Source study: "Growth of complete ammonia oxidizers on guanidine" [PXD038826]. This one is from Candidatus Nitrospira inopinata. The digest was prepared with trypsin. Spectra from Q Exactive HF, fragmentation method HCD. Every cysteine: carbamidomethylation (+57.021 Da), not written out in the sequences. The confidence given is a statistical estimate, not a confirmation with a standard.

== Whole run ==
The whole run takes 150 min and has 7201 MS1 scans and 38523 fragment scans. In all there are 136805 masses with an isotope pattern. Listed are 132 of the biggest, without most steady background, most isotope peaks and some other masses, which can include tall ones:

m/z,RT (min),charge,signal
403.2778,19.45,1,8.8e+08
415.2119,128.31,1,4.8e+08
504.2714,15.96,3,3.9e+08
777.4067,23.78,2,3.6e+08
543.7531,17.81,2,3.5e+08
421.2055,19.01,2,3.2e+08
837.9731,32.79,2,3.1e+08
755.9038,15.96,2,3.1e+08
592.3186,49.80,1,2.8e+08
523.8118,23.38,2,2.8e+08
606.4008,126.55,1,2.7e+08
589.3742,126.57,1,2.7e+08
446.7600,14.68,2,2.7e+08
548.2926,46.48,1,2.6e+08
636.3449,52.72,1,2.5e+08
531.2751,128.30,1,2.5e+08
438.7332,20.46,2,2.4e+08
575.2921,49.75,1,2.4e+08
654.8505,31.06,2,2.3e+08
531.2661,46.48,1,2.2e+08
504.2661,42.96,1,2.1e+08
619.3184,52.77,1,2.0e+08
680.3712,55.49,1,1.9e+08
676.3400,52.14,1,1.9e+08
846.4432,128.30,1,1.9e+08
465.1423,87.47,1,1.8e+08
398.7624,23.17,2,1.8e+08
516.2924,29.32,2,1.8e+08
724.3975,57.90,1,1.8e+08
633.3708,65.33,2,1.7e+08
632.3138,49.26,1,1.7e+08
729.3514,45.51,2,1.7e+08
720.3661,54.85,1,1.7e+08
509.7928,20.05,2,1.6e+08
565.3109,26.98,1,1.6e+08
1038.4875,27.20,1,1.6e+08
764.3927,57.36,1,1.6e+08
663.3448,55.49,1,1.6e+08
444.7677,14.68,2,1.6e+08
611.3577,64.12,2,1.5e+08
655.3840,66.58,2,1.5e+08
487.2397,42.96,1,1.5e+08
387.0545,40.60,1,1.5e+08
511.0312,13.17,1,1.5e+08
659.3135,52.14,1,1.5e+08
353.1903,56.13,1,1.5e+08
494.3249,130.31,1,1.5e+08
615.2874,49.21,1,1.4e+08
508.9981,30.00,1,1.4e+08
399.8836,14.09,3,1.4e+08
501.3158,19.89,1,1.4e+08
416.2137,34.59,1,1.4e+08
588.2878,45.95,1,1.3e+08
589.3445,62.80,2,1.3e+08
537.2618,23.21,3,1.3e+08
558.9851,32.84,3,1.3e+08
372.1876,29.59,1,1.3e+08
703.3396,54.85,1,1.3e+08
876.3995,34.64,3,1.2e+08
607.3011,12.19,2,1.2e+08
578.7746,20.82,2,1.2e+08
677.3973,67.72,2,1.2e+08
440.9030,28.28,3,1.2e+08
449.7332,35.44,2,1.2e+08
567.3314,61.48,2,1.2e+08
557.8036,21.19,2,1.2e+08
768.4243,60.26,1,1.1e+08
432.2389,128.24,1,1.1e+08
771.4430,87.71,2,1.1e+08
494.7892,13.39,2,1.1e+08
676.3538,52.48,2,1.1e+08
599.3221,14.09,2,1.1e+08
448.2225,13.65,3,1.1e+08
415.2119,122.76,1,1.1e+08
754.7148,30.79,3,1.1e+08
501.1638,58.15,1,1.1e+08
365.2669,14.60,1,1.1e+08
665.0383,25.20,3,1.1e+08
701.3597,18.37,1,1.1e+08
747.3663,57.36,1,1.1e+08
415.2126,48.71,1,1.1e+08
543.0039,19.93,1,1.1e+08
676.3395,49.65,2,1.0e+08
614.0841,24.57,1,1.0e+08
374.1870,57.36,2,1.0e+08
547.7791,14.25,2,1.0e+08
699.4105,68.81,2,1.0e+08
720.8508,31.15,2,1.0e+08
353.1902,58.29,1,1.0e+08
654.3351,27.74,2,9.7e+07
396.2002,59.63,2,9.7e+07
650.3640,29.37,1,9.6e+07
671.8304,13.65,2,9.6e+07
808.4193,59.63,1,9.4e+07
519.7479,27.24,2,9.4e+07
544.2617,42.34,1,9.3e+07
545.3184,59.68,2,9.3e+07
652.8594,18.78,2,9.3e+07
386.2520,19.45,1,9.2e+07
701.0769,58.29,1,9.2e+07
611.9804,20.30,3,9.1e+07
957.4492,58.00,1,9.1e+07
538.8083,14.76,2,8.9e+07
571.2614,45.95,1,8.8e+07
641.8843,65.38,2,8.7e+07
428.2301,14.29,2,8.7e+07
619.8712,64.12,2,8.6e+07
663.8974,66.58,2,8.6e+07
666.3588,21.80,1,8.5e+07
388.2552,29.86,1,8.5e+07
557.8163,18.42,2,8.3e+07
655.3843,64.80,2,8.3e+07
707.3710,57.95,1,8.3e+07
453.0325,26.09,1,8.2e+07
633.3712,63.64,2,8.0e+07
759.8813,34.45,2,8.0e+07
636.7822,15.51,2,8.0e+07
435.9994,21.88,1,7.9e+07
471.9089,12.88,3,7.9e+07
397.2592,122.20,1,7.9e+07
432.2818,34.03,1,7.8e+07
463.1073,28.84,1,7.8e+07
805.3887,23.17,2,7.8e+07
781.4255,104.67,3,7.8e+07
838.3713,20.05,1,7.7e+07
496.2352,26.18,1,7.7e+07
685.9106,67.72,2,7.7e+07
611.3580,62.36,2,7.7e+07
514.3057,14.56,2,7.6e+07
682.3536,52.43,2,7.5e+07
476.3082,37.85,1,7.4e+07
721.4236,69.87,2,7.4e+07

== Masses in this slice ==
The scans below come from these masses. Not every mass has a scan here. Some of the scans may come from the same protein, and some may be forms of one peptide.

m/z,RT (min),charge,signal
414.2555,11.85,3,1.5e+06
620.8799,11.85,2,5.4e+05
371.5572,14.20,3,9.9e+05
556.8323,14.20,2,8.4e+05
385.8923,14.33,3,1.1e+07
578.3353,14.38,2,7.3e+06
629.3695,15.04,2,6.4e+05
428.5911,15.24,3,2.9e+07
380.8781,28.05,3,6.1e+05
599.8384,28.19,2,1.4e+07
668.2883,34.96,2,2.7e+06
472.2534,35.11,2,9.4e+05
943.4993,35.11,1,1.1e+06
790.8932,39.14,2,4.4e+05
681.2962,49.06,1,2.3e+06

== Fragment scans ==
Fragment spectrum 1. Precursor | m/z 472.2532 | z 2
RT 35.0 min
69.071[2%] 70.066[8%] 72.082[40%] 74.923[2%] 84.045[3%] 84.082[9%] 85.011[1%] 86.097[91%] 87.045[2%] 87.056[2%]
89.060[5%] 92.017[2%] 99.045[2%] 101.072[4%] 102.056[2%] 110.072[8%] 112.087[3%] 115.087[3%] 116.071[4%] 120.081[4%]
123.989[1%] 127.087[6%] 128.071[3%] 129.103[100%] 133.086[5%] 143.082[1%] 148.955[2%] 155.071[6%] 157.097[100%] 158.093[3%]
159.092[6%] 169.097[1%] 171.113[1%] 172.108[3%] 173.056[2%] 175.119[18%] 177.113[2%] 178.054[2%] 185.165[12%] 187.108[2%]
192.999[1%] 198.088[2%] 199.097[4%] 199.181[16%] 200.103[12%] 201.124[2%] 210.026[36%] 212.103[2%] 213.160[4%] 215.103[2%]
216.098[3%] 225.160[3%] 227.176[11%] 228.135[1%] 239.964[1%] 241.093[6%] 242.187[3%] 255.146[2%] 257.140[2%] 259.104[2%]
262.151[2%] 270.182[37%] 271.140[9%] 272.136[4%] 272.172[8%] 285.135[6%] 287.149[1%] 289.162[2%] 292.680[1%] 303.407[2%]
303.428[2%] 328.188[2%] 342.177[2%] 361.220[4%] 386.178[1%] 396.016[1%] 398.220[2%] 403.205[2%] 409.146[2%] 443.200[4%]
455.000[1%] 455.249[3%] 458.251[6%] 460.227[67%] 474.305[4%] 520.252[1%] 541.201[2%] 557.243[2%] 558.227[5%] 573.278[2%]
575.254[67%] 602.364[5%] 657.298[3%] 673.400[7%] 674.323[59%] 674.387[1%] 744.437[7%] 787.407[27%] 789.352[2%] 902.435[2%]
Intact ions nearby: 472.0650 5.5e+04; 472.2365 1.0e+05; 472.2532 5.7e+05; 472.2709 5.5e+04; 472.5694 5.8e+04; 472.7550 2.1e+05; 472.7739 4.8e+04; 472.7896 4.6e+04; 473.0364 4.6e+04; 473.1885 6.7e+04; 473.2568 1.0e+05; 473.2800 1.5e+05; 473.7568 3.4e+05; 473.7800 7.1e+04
Matches:
1. [+43.0058]-ILVDGNNR | 90%
Labelled peaks: imm V = 72.08, imm L/I = 86.10, imm N = 87.06, imm R-NH3 = 112.09, a(1) = 129.10, b(1) = 157.10, y(1)-NH3 = 158.09, int. DG = 173.06, y(1) = 175.12, int. LV-CO = 185.17, int. VD-CO = 187.11, int. LV = 213.16, int. VD = 215.10, a(2) = 242.19, b(2) = 270.18, y(2)-NH3 = 272.14, y(2) = 289.16, int. LVD = 328.19, y(3)-NH3 = 386.18, y(3) = 403.21, y(4)-NH3 = 443.20, y(4) = 460.23, y(5)-H2O = 557.24, y(5)-NH3 = 558.23, y(5) = 575.25, y(6)-NH3 = 657.30, y(6) = 674.32, y(7) = 787.41

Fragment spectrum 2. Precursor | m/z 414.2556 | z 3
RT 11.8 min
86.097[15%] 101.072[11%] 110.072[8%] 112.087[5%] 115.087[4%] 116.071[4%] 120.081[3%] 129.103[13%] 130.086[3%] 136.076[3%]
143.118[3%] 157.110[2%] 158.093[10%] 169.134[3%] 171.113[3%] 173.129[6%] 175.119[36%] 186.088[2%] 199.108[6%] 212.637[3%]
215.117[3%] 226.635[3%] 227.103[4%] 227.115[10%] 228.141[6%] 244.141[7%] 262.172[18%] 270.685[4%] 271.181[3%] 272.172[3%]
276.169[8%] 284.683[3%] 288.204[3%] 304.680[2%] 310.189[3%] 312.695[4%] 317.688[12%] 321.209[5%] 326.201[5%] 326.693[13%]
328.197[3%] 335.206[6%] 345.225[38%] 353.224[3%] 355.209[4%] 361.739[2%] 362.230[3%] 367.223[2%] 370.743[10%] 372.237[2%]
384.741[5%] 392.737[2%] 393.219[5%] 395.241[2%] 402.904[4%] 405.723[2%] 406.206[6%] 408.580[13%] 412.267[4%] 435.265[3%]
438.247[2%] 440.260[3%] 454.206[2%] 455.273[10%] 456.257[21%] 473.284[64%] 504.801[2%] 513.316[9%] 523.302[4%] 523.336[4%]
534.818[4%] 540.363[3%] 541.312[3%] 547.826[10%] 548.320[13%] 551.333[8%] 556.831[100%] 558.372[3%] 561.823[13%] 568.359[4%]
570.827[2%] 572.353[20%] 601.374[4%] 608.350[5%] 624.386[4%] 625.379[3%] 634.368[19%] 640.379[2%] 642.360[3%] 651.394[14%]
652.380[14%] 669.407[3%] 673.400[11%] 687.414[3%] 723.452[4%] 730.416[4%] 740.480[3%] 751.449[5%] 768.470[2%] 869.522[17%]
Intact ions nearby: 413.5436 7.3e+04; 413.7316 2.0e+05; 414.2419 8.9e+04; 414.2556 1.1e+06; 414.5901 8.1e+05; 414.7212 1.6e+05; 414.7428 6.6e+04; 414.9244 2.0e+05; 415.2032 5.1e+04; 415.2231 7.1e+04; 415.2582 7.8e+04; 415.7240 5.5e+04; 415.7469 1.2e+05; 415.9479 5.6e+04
Matches:
1. KSRPVTVQGLR | 99%
Labelled peaks: imm L/I = 86.10, imm Q = 101.07, imm R-NH3 = 112.09, int. GL-CO = 143.12, y(1)-H2O = 157.11, y(1)-NH3 = 158.09, int. GL = 171.11, y(1) = 175.12, int. QG = 186.09, b(2)-NH3 = 199.11, b(4)-NH3^2 = 226.64, int. SR = 244.14, b(5)-NH3^2 = 276.17, b(5)^2 = 284.68, y(2) = 288.20, b(6)-H2O^2 = 326.20, b(6)-NH3^2 = 326.69, y(3)-NH3 = 328.20, b(6)^2 = 335.21, y(3) = 345.23, b(3)-NH3 = 355.21, b(3) = 372.24, b(7)^2 = 384.74, parent-NH3^3 = 408.58, y(8)^2 = 435.27, b(8)-NH3^2 = 440.26, y(4)-H2O = 455.27, y(4)-NH3 = 456.26, y(4) = 473.28, y(9)-NH3^2 = 504.80, y(9)^2 = 513.32, a(5) = 540.36, y(10)-H2O^2 = 547.83, y(10)-NH3^2 = 548.32, b(5)-NH3 = 551.33, y(10)^2 = 556.83, b(5) = 568.36, y(5) = 572.35, b(6)-H2O = 651.39, b(6)-NH3 = 652.38, b(6) = 669.41, y(6) = 673.40, a(7) = 740.48, b(7)-NH3 = 751.45, b(7) = 768.47, y(8) = 869.52

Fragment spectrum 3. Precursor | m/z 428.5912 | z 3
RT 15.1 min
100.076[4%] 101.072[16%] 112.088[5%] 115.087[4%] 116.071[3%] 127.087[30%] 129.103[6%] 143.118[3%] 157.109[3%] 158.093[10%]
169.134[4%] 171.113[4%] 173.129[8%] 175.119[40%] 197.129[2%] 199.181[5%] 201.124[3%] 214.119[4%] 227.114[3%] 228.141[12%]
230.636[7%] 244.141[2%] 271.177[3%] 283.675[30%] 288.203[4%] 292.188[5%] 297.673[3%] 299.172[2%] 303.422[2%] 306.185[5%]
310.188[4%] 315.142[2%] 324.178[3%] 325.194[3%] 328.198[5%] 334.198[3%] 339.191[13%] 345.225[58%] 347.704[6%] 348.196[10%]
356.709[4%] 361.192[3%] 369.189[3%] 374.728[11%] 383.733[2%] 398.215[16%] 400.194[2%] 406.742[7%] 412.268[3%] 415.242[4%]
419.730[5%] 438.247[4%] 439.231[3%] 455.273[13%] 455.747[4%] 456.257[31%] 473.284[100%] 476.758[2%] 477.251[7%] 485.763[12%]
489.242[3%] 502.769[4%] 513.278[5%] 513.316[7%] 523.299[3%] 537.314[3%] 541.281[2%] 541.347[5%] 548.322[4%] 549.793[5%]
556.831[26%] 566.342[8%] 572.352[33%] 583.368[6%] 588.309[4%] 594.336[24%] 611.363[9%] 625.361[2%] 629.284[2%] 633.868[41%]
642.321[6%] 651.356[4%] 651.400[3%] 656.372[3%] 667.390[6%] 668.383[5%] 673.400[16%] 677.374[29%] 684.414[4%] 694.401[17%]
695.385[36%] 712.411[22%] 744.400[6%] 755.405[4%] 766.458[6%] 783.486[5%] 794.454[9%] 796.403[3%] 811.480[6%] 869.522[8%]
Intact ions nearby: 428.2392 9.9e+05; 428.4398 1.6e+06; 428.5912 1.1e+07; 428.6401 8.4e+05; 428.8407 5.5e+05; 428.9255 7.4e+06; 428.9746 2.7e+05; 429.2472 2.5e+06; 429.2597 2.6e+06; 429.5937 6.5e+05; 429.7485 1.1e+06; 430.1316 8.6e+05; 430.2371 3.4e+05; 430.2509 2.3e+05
Relative to scan 2, the neutral mass is about 43.01 Da heavier. Recurring here: that scan's y(2), y(3), y(4), y(5), y(6), y(8), y(9)^2 and y(10)^2. Moved by the same mass, divided by the ion's charge: that scan's b(3) to 415.24, b(5) to 611.36, b(5)^2 to 306.19, b(6) to 712.41, b(6)^2 to 356.71.
Matches:
1. K[+43.0058]SRPVTVQGLR | 65%
2. [+43.0058]-KSRPVTVQGLR | 25%
Labelled peaks for the first candidate: imm Q = 101.07, imm R-NH3 = 112.09, int. GL-CO = 143.12, y(1)-H2O = 157.11, y(1)-NH3 = 158.09, int. PV-CO = 169.13, int. GL = 171.11, int. VT-CO = 173.13, y(1) = 175.12, int. PV = 197.13, int. VT = 201.12, int. SR = 244.14, y(2)-NH3 = 271.18, y(2) = 288.20, b(5)-NH3^2 = 297.67, int. QGL = 299.17, b(5)^2 = 306.19, y(3)-NH3 = 328.20, y(3) = 345.23, b(6)-H2O^2 = 347.70, b(6)-NH3^2 = 348.20, b(6)^2 = 356.71, b(3)-NH3 = 398.22, b(3) = 415.24, y(4)-H2O = 455.27, y(4)-NH3 = 456.26, y(4) = 473.28, y(9)^2 = 513.32, y(10)-NH3^2 = 548.32, y(10)^2 = 556.83, y(5) = 572.35, a(5) = 583.37, b(5)-NH3 = 594.34, b(5) = 611.36, y(6)-NH3 = 656.37, y(6) = 673.40, a(6) = 684.41, b(6)-H2O = 694.40, b(6)-NH3 = 695.39, b(6) = 712.41, a(7) = 783.49, b(7)-NH3 = 794.45, b(7) = 811.48, y(8) = 869.52

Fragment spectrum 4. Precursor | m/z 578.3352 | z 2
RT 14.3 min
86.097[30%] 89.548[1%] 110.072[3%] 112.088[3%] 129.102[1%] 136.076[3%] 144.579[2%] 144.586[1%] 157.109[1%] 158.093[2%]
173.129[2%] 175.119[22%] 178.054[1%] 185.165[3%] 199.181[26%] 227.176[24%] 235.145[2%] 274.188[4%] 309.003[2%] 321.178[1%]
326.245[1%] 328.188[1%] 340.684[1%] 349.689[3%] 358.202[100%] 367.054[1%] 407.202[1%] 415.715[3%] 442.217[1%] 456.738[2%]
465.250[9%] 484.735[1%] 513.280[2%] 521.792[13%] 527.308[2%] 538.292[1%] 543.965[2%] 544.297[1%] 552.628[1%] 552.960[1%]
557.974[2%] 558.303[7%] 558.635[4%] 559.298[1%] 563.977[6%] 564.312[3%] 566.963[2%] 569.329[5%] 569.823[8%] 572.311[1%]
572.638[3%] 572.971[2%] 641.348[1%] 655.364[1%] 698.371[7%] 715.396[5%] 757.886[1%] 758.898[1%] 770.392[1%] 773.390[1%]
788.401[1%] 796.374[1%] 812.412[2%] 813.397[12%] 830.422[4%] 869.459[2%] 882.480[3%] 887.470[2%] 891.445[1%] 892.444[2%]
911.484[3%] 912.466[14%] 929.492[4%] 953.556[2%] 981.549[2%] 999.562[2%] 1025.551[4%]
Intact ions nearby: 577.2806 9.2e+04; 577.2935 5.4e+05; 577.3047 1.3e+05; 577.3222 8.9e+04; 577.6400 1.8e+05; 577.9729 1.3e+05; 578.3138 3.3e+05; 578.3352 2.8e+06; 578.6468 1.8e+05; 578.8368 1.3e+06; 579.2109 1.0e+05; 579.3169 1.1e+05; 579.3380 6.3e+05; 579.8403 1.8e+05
Matches:
1. ILVDGNNRVR | 99%
Labelled peaks: imm L/I = 86.10, imm R-NH3 = 112.09, y(1)-H2O = 157.11, y(1)-NH3 = 158.09, y(1) = 175.12, a(2) = 199.18, b(2) = 227.18, y(2) = 274.19, y(5)-NH3^2 = 321.18, b(3) = 326.25, int. LVD = 328.19, y(6)-NH3^2 = 349.69, y(6)^2 = 358.20, y(7)-NH3^2 = 407.20, y(7)^2 = 415.72, int. GNNR = 442.22, y(8)-NH3^2 = 456.74, y(8)^2 = 465.25, y(9)-NH3^2 = 513.28, y(9)^2 = 521.79, y(4)-NH3 = 527.31, parent-H2O^2 = 569.33, parent-NH3^2 = 569.82, y(5)-NH3 = 641.35, y(6)-NH3 = 698.37, y(6) = 715.40, y(7)-H2O = 812.41, y(7)-NH3 = 813.40, y(7) = 830.42, b(8) = 882.48, y(8)-H2O = 911.48, y(8)-NH3 = 912.47, y(8) = 929.49, a(9) = 953.56, b(9) = 981.55, y(9)-NH3 = 1025.55

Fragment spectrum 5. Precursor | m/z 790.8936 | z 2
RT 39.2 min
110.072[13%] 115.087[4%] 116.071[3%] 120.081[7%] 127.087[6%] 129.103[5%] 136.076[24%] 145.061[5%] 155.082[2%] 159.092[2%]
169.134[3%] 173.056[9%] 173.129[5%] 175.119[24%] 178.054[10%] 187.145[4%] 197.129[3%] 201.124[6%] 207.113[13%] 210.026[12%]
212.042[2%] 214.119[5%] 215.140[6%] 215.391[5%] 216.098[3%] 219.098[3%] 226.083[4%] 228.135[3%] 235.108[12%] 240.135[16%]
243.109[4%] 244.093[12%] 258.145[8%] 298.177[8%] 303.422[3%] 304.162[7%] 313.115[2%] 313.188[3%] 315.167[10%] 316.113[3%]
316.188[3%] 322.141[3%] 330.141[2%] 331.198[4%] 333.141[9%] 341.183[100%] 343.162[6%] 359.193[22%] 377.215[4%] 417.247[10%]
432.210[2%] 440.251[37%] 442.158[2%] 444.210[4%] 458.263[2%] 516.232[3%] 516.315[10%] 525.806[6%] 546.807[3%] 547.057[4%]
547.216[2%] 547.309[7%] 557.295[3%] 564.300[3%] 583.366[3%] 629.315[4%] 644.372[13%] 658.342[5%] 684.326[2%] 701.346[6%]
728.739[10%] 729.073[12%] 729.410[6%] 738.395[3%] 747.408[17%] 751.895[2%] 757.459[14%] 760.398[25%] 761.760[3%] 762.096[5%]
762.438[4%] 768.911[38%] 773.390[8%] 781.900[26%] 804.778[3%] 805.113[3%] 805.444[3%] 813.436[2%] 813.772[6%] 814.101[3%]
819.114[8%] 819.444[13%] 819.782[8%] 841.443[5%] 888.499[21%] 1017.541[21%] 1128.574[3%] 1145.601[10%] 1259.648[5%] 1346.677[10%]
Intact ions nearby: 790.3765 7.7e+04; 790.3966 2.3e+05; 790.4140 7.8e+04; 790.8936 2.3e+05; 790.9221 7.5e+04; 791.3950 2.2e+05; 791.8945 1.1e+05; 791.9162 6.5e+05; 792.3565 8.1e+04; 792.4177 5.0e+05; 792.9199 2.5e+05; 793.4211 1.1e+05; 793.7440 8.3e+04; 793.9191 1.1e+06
Matches:
1. YASNQEMLQVIER | 99%
Labelled peaks: imm Y = 136.08, y(1) = 175.12, a(2) = 207.11, b(2) = 235.11, y(2) = 304.16, b(3) = 322.14, int. SNQ = 330.14, y(3) = 417.25, y(4) = 516.32, b(5)-NH3 = 547.22, y(9)-H2O^2 = 564.30, y(5) = 644.37, y(6) = 757.46, y(7) = 888.50, y(8) = 1017.54, y(9)-NH3 = 1128.57, y(9) = 1145.60, y(10) = 1259.65, y(11) = 1346.68

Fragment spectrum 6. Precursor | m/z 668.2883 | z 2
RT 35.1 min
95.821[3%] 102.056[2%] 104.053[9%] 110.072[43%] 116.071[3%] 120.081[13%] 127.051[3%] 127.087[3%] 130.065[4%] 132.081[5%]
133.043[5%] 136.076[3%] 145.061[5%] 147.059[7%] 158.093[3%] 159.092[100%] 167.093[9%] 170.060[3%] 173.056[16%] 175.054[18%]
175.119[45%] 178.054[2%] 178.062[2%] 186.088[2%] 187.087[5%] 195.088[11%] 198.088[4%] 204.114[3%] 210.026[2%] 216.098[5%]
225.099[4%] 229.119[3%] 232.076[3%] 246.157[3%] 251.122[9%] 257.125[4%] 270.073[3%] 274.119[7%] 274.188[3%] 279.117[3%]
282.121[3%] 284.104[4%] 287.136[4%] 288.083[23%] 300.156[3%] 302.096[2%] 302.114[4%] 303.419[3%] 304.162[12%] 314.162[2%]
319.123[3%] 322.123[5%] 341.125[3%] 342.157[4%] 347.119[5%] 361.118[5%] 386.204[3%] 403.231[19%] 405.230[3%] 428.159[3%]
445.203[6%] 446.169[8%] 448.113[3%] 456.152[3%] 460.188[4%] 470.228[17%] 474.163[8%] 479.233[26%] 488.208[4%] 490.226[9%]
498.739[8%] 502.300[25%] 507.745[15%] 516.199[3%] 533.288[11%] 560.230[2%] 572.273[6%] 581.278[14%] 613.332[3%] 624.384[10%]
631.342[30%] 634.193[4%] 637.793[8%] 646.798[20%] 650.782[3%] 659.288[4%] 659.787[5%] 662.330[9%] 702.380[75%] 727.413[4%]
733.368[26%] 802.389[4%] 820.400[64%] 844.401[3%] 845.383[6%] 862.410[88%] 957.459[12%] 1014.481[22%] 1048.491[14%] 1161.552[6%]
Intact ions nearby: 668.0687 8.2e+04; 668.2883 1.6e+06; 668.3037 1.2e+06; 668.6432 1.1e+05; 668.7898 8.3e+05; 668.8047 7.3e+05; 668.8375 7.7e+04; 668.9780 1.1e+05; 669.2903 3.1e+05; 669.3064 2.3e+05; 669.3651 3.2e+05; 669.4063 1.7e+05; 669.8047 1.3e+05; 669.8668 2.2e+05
Matches:
1. DGDWCAEVVER | 99%
Labelled peaks: imm E = 102.06, imm C(cam) = 133.04, a(2) = 145.06, y(1)-NH3 = 158.09, imm W = 159.09, b(2) = 173.06, y(1) = 175.12, int. EV = 229.12, int. CA = 232.08, b(3)-H2O = 270.07, int. DW-CO = 274.12, y(2)-NH3 = 287.14, b(3) = 288.08, int. AEV = 300.16, int. DW = 302.11, y(2) = 304.16, int. WC-CO = 319.12, int. WC = 347.12, int. CAE = 361.12, y(3)-NH3 = 386.20, y(3) = 403.23, a(4) = 446.17, b(4)-H2O = 456.15, int. CAEV = 460.19, b(4) = 474.16, y(4) = 502.30, y(5)-H2O = 613.33, y(5) = 631.34, b(5) = 634.19, parent-H2O^2 = 659.29, parent-H2O^2 iso1 = 659.79, y(6) = 702.38, y(7)-H2O = 844.40, y(7)-NH3 = 845.38, y(7) = 862.41, y(8) = 1048.49

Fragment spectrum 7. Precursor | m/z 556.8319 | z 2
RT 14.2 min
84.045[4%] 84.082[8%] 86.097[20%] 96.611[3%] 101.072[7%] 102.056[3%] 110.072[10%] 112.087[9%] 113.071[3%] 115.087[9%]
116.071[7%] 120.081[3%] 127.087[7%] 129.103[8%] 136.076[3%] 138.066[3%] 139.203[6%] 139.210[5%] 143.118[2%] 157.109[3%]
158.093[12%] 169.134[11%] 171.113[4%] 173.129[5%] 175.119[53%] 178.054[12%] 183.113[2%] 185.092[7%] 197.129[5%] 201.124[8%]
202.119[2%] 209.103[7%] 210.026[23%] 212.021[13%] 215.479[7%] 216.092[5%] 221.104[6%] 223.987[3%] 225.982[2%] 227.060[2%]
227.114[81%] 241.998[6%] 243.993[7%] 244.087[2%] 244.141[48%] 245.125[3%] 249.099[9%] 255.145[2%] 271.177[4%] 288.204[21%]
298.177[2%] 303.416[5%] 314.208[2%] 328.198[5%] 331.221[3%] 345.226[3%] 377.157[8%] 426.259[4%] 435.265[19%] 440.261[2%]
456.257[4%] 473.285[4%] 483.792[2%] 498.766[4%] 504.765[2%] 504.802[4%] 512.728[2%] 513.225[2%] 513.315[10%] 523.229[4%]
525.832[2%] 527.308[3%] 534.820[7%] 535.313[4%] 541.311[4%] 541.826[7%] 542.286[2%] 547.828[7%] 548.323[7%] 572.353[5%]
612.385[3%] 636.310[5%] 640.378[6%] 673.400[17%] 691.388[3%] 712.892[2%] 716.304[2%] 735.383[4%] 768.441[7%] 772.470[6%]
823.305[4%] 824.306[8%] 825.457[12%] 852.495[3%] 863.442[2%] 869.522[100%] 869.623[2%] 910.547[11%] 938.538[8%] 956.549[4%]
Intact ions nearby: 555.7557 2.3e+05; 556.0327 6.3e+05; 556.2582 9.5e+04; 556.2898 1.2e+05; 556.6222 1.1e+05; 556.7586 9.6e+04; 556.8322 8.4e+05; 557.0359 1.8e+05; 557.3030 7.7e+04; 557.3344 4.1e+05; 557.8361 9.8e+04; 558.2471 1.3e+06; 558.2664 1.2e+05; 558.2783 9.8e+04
Relative to scan 2, the neutral mass is about 128.10 Da lighter. Recurring here: that scan's y(2), y(3), y(4), y(5), y(6), y(8), y(8)^2 and y(9)^2. Moved by the same mass: scan 2's b(3) to 244.14 (b(2) here), b(5) to 440.26 (b(4) here), b(6) to 541.31 (b(5) here), b(7) to 640.38 (b(6) here).
Matches:
1. SRPVTVQGLR | 99%
Labelled peaks: imm Q-NH3 = 84.05, imm L/I = 86.10, imm Q = 101.07, imm R-NH3 = 112.09, int. GL-CO = 143.12, y(1)-H2O = 157.11, y(1)-NH3 = 158.09, int. PV-CO = 169.13, int. GL = 171.11, int. VT-CO = 173.13, y(1) = 175.12, int. VT-H2O = 183.11, int. PV = 197.13, int. VT = 201.12, b(2)-NH3 = 227.11, b(2) = 244.14, y(2)-NH3 = 271.18, y(2) = 288.20, int. PVT = 298.18, y(3)-NH3 = 328.20, y(3) = 345.23, y(8)-H2O^2 = 426.26, y(8)^2 = 435.27, b(4) = 440.26, y(4)-NH3 = 456.26, y(4) = 473.29, y(9)-NH3^2 = 504.80, y(9)^2 = 513.32, b(5) = 541.31, parent-H2O^2 = 547.83, parent-NH3^2 = 548.32, y(5) = 572.35, a(6) = 612.39, b(6) = 640.38, y(6) = 673.40, b(7) = 768.44, y(7) = 772.47, b(8) = 825.46, y(8)-NH3 = 852.50, y(8) = 869.52, a(9) = 910.55, b(9) = 938.54

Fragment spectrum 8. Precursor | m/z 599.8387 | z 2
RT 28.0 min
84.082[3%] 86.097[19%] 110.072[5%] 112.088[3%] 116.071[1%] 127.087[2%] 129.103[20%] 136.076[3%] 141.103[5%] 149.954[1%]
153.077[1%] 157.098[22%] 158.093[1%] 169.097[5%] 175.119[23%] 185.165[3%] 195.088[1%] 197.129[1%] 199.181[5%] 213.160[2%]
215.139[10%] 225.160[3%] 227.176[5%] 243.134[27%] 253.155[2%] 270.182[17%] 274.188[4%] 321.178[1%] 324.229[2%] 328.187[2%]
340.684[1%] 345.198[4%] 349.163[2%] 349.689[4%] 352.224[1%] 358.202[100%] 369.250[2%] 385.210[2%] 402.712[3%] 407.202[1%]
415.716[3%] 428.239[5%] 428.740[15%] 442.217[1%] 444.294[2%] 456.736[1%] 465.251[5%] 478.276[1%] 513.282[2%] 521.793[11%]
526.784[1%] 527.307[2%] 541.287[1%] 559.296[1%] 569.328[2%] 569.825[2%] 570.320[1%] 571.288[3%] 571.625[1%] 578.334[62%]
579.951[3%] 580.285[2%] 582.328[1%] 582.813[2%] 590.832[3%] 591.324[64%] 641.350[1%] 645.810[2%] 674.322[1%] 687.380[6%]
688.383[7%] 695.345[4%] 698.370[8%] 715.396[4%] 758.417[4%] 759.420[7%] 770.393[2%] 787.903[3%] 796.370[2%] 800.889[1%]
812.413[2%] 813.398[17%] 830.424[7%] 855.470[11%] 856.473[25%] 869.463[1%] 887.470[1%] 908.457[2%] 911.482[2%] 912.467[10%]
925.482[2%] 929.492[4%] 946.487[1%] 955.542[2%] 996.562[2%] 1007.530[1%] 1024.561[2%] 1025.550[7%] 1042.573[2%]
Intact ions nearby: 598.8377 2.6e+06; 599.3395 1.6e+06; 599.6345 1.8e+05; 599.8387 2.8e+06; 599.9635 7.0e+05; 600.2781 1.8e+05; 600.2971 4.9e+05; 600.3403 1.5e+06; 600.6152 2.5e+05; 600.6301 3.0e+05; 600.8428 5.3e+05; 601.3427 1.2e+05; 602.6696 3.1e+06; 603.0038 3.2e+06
Against scan 4, the neutral mass is about 43.01 Da heavier. The peaks in common include scan 4's y(2), y(6), y(6)^2, y(7), y(7)^2, y(8), y(8)^2 and y(9)^2. Shifted by that mass: scan 4's b(2) to 270.18, b(3) to 369.25, b(8) to 925.48, b(9) to 1024.56.
Matches:
1. [+43.0058]-ILVDGNNRVR | 85%
Labelled peaks: imm L/I = 86.10, imm R-NH3 = 112.09, a(1) = 129.10, b(1) = 157.10, y(1)-NH3 = 158.09, y(1) = 175.12, int. LV-CO = 185.17, int. LV = 213.16, b(2) = 270.18, y(2) = 274.19, y(5)-NH3^2 = 321.18, int. LVD = 328.19, y(6)-NH3^2 = 349.69, y(6)^2 = 358.20, b(3) = 369.25, int. LVDG = 385.21, y(7)-NH3^2 = 407.20, y(7)^2 = 415.72, int. GNNR = 442.22, y(8)-NH3^2 = 456.74, y(8)^2 = 465.25, y(9)-NH3^2 = 513.28, y(9)^2 = 521.79, y(4)-NH3 = 527.31, parent-H2O^2 = 590.83, parent-NH3^2 = 591.32, y(5)-NH3 = 641.35, y(6)-NH3 = 698.37, y(6) = 715.40, y(7)-H2O = 812.41, y(7)-NH3 = 813.40, y(7) = 830.42, b(8)-NH3 = 908.46, y(8)-H2O = 911.48, y(8)-NH3 = 912.47, b(8) = 925.48, y(8) = 929.49, a(9) = 996.56, b(9)-NH3 = 1007.53, b(9) = 1024.56, y(9)-NH3 = 1025.55, y(9) = 1042.57

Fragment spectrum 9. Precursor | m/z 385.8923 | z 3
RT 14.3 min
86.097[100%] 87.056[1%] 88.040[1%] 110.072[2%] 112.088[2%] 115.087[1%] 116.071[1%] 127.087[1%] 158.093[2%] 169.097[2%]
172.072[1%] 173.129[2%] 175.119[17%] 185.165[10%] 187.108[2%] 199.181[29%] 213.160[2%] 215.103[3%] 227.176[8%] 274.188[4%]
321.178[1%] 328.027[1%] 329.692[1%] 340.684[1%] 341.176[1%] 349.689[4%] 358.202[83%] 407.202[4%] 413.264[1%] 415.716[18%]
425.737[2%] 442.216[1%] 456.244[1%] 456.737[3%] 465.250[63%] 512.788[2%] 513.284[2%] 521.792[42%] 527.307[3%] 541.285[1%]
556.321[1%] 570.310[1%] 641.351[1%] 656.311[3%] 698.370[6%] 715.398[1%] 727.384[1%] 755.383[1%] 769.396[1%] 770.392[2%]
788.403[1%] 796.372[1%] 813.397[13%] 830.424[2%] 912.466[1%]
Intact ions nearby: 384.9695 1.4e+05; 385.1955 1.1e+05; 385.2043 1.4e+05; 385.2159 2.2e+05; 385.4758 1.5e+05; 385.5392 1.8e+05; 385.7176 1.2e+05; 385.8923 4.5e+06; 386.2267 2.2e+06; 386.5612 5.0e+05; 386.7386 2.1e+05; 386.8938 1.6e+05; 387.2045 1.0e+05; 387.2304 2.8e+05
Same neutral mass as scan 4, in a different charge state and at about the same time. Shared peaks include scan 4's y(1), y(2), y(6), y(6)^2, y(7), y(7)^2, y(8)^2 and y(9)^2.
Matches:
1. ILVDGNNRVR | 99%
Labelled peaks: imm L/I = 86.10, imm N = 87.06, imm D = 88.04, imm R-NH3 = 112.09, y(1)-NH3 = 158.09, int. GN = 172.07, y(1) = 175.12, int. LV-CO = 185.17, int. VD-CO = 187.11, a(2) = 199.18, int. LV = 213.16, int. VD = 215.10, b(2) = 227.18, y(2) = 274.19, y(5)-NH3^2 = 321.18, y(5)^2 = 329.69, y(6)-NH3^2 = 349.69, y(6)^2 = 358.20, y(7)-NH3^2 = 407.20, y(3)-NH3 = 413.26, y(7)^2 = 415.72, int. GNNR = 442.22, y(8)-H2O^2 = 456.24, y(8)-NH3^2 = 456.74, y(8)^2 = 465.25, y(9)-H2O^2 = 512.79, y(9)-NH3^2 = 513.28, y(9)^2 = 521.79, y(4)-NH3 = 527.31, y(5)-NH3 = 641.35, y(6)-NH3 = 698.37, y(6) = 715.40, y(7)-NH3 = 813.40, y(7) = 830.42, y(8)-NH3 = 912.47

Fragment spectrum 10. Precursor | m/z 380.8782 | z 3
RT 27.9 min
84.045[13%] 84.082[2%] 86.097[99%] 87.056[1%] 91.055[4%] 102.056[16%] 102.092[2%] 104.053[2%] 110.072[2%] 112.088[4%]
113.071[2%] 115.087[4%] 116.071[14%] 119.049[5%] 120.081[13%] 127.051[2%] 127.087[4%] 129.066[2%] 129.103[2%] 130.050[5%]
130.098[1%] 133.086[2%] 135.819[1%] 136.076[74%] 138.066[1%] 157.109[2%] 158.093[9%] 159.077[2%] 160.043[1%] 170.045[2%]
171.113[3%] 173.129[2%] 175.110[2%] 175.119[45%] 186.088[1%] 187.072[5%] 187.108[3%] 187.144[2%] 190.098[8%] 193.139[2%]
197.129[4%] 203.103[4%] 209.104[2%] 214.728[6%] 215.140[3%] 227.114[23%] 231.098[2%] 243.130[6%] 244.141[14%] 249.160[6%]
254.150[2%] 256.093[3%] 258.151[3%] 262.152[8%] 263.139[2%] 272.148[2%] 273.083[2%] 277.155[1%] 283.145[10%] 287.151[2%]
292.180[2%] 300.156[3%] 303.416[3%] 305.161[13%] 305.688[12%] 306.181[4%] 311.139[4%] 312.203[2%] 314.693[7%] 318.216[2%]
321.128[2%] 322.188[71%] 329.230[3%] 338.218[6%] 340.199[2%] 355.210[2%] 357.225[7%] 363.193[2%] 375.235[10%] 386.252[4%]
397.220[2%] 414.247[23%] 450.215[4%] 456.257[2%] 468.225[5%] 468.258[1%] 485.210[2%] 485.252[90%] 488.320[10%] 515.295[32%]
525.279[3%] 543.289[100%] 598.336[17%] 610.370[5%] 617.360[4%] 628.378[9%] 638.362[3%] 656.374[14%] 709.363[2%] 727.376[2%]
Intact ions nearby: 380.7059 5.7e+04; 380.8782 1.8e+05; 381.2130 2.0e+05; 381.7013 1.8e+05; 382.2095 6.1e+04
Matches:
1. SRLGELYFR | 99%
Labelled peaks: imm E-H2O = 84.05, imm L/I = 86.10, imm E = 102.06, imm R-NH3 = 112.09, imm F = 120.08, imm Y = 136.08, y(1)-H2O = 157.11, y(1)-NH3 = 158.09, int. GE-CO = 159.08, int. LG = 171.11, y(1) = 175.12, int. GE = 187.07, b(2)-NH3 = 227.11, y(3)^2 = 243.13, b(2) = 244.14, int. LY-CO = 249.16, b(5)^2 = 272.15, int. LY = 277.16, int. YF-CO = 283.15, int. LGE = 300.16, y(2)-NH3 = 305.16, int. YF = 311.14, y(2) = 322.19, a(3) = 329.23, b(3)-NH3 = 340.20, b(3) = 357.23, a(4) = 386.25, b(4)-NH3 = 397.22, b(4) = 414.25, int. RLGE = 456.26, y(3)-NH3 = 468.23, y(3) = 485.25, a(5) = 515.30, b(5)-H2O = 525.28, b(5) = 543.29, y(4) = 598.34, a(6) = 628.38, b(6)-H2O = 638.36, b(6) = 656.37, y(5)-H2O = 709.36, y(5) = 727.38

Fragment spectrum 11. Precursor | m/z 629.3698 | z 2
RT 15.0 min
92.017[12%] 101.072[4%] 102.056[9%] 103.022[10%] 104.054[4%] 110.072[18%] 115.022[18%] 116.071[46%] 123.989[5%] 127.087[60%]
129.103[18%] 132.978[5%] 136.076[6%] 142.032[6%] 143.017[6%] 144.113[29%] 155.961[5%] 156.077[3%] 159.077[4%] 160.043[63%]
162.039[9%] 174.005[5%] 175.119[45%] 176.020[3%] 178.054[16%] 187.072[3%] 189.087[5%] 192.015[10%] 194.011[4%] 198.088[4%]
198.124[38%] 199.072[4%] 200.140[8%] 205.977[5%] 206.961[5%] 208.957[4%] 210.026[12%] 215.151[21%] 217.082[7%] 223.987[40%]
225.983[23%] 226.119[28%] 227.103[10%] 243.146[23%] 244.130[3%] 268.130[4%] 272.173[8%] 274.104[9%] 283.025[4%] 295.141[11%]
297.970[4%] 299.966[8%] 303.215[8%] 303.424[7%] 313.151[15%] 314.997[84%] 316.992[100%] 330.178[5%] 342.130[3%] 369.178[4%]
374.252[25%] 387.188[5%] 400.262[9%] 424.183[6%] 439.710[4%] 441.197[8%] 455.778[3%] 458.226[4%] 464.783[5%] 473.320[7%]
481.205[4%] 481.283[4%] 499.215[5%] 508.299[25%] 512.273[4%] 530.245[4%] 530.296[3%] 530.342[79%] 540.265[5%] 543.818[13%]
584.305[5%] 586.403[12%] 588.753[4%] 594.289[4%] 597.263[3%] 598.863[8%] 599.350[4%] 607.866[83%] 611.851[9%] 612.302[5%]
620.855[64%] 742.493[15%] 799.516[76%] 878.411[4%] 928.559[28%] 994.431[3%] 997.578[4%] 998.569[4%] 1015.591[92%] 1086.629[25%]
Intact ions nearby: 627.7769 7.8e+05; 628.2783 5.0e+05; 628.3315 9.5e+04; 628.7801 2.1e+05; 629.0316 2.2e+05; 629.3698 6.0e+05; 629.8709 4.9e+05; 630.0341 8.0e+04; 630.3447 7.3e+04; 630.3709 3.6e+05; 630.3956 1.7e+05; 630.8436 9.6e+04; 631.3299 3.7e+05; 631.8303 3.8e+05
Matches:
1. K[+43.0058]ASEGLVGVAKR | 85%
Labelled peaks: imm E = 102.06, a(1) = 144.11, int. AS = 159.08, y(1) = 175.12, int. EG = 187.07, int. SE-CO = 189.09, int. SE-H2O = 199.07, int. AK = 200.14, a(2) = 215.15, int. SE = 217.08, b(2)-NH3 = 226.12, b(2) = 243.15, int. SEG = 274.10, y(2) = 303.22, b(3)-NH3 = 313.15, b(3) = 330.18, y(3) = 374.25, int. SEGL = 387.19, y(8)^2 = 400.26, y(9)-H2O^2 = 455.78, y(9)^2 = 464.78, y(4) = 473.32, b(5)-NH3 = 499.22, y(10)^2 = 508.30, y(5) = 530.34, y(11)^2 = 543.82, b(6)-NH3 = 612.30, parent-NH3^2 = 620.86, y(7) = 742.49, y(8) = 799.52, y(9) = 928.56, y(10)-H2O = 997.58, y(10)-NH3 = 998.57, y(10) = 1015.59, y(11) = 1086.63

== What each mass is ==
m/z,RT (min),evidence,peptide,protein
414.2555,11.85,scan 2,KSRPVTVQGLR,Putative Ferredoxin-NADP(+) reductase (A0A0S4KTH1)
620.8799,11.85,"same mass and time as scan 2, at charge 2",KSRPVTVQGLR,Putative Ferredoxin-NADP(+) reductase (A0A0S4KTH1)
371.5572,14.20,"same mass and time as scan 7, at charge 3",SRPVTVQGLR,Putative Ferredoxin-NADP(+) reductase (A0A0S4KTH1)
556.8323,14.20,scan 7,SRPVTVQGLR,Putative Ferredoxin-NADP(+) reductase (A0A0S4KTH1)
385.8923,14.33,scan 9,ILVDGNNRVR,Putative Ferredoxin-NADP(+) reductase (A0A0S4KTH1)
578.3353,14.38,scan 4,ILVDGNNRVR,Putative Ferredoxin-NADP(+) reductase (A0A0S4KTH1)
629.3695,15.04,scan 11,K[+43.0058]ASEGLVGVAKR,Putative Ferredoxin-NADP(+) reductase (A0A0S4KTH1)
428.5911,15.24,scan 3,K[+43.0058]SRPVTVQGLR (site uncertain),Putative Ferredoxin-NADP(+) reductase (A0A0S4KTH1)
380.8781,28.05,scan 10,SRLGELYFR,Uncharacterized protein (A0A0S4KY70)
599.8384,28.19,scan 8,[+43.0058]-ILVDGNNRVR,Putative Ferredoxin-NADP(+) reductase (A0A0S4KTH1)
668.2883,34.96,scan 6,DGDWCAEVVER,Putative Ferredoxin-NADP(+) reductase (A0A0S4KTH1)
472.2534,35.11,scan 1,[+43.0058]-ILVDGNNR,Putative Ferredoxin-NADP(+) reductase (A0A0S4KTH1)
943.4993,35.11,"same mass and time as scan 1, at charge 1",[+43.0058]-ILVDGNNR,Putative Ferredoxin-NADP(+) reductase (A0A0S4KTH1)
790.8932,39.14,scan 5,YASNQEMLQVIER,Putative Ferredoxin-NADP(+) reductase (A0A0S4KTH1)
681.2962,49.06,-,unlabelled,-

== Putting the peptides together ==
- Scans 1, 2, 3, 4, 5, 6, 7, 8, 9 and 11: 7 peptides of Putative Ferredoxin-NADP(+) reductase (NITINOP_2791, A0A0S4KTH1, Candidatus Nitrospira). These scans cover residues 256-265, 356-378, 404-414 and 435-447 of its 450 residues.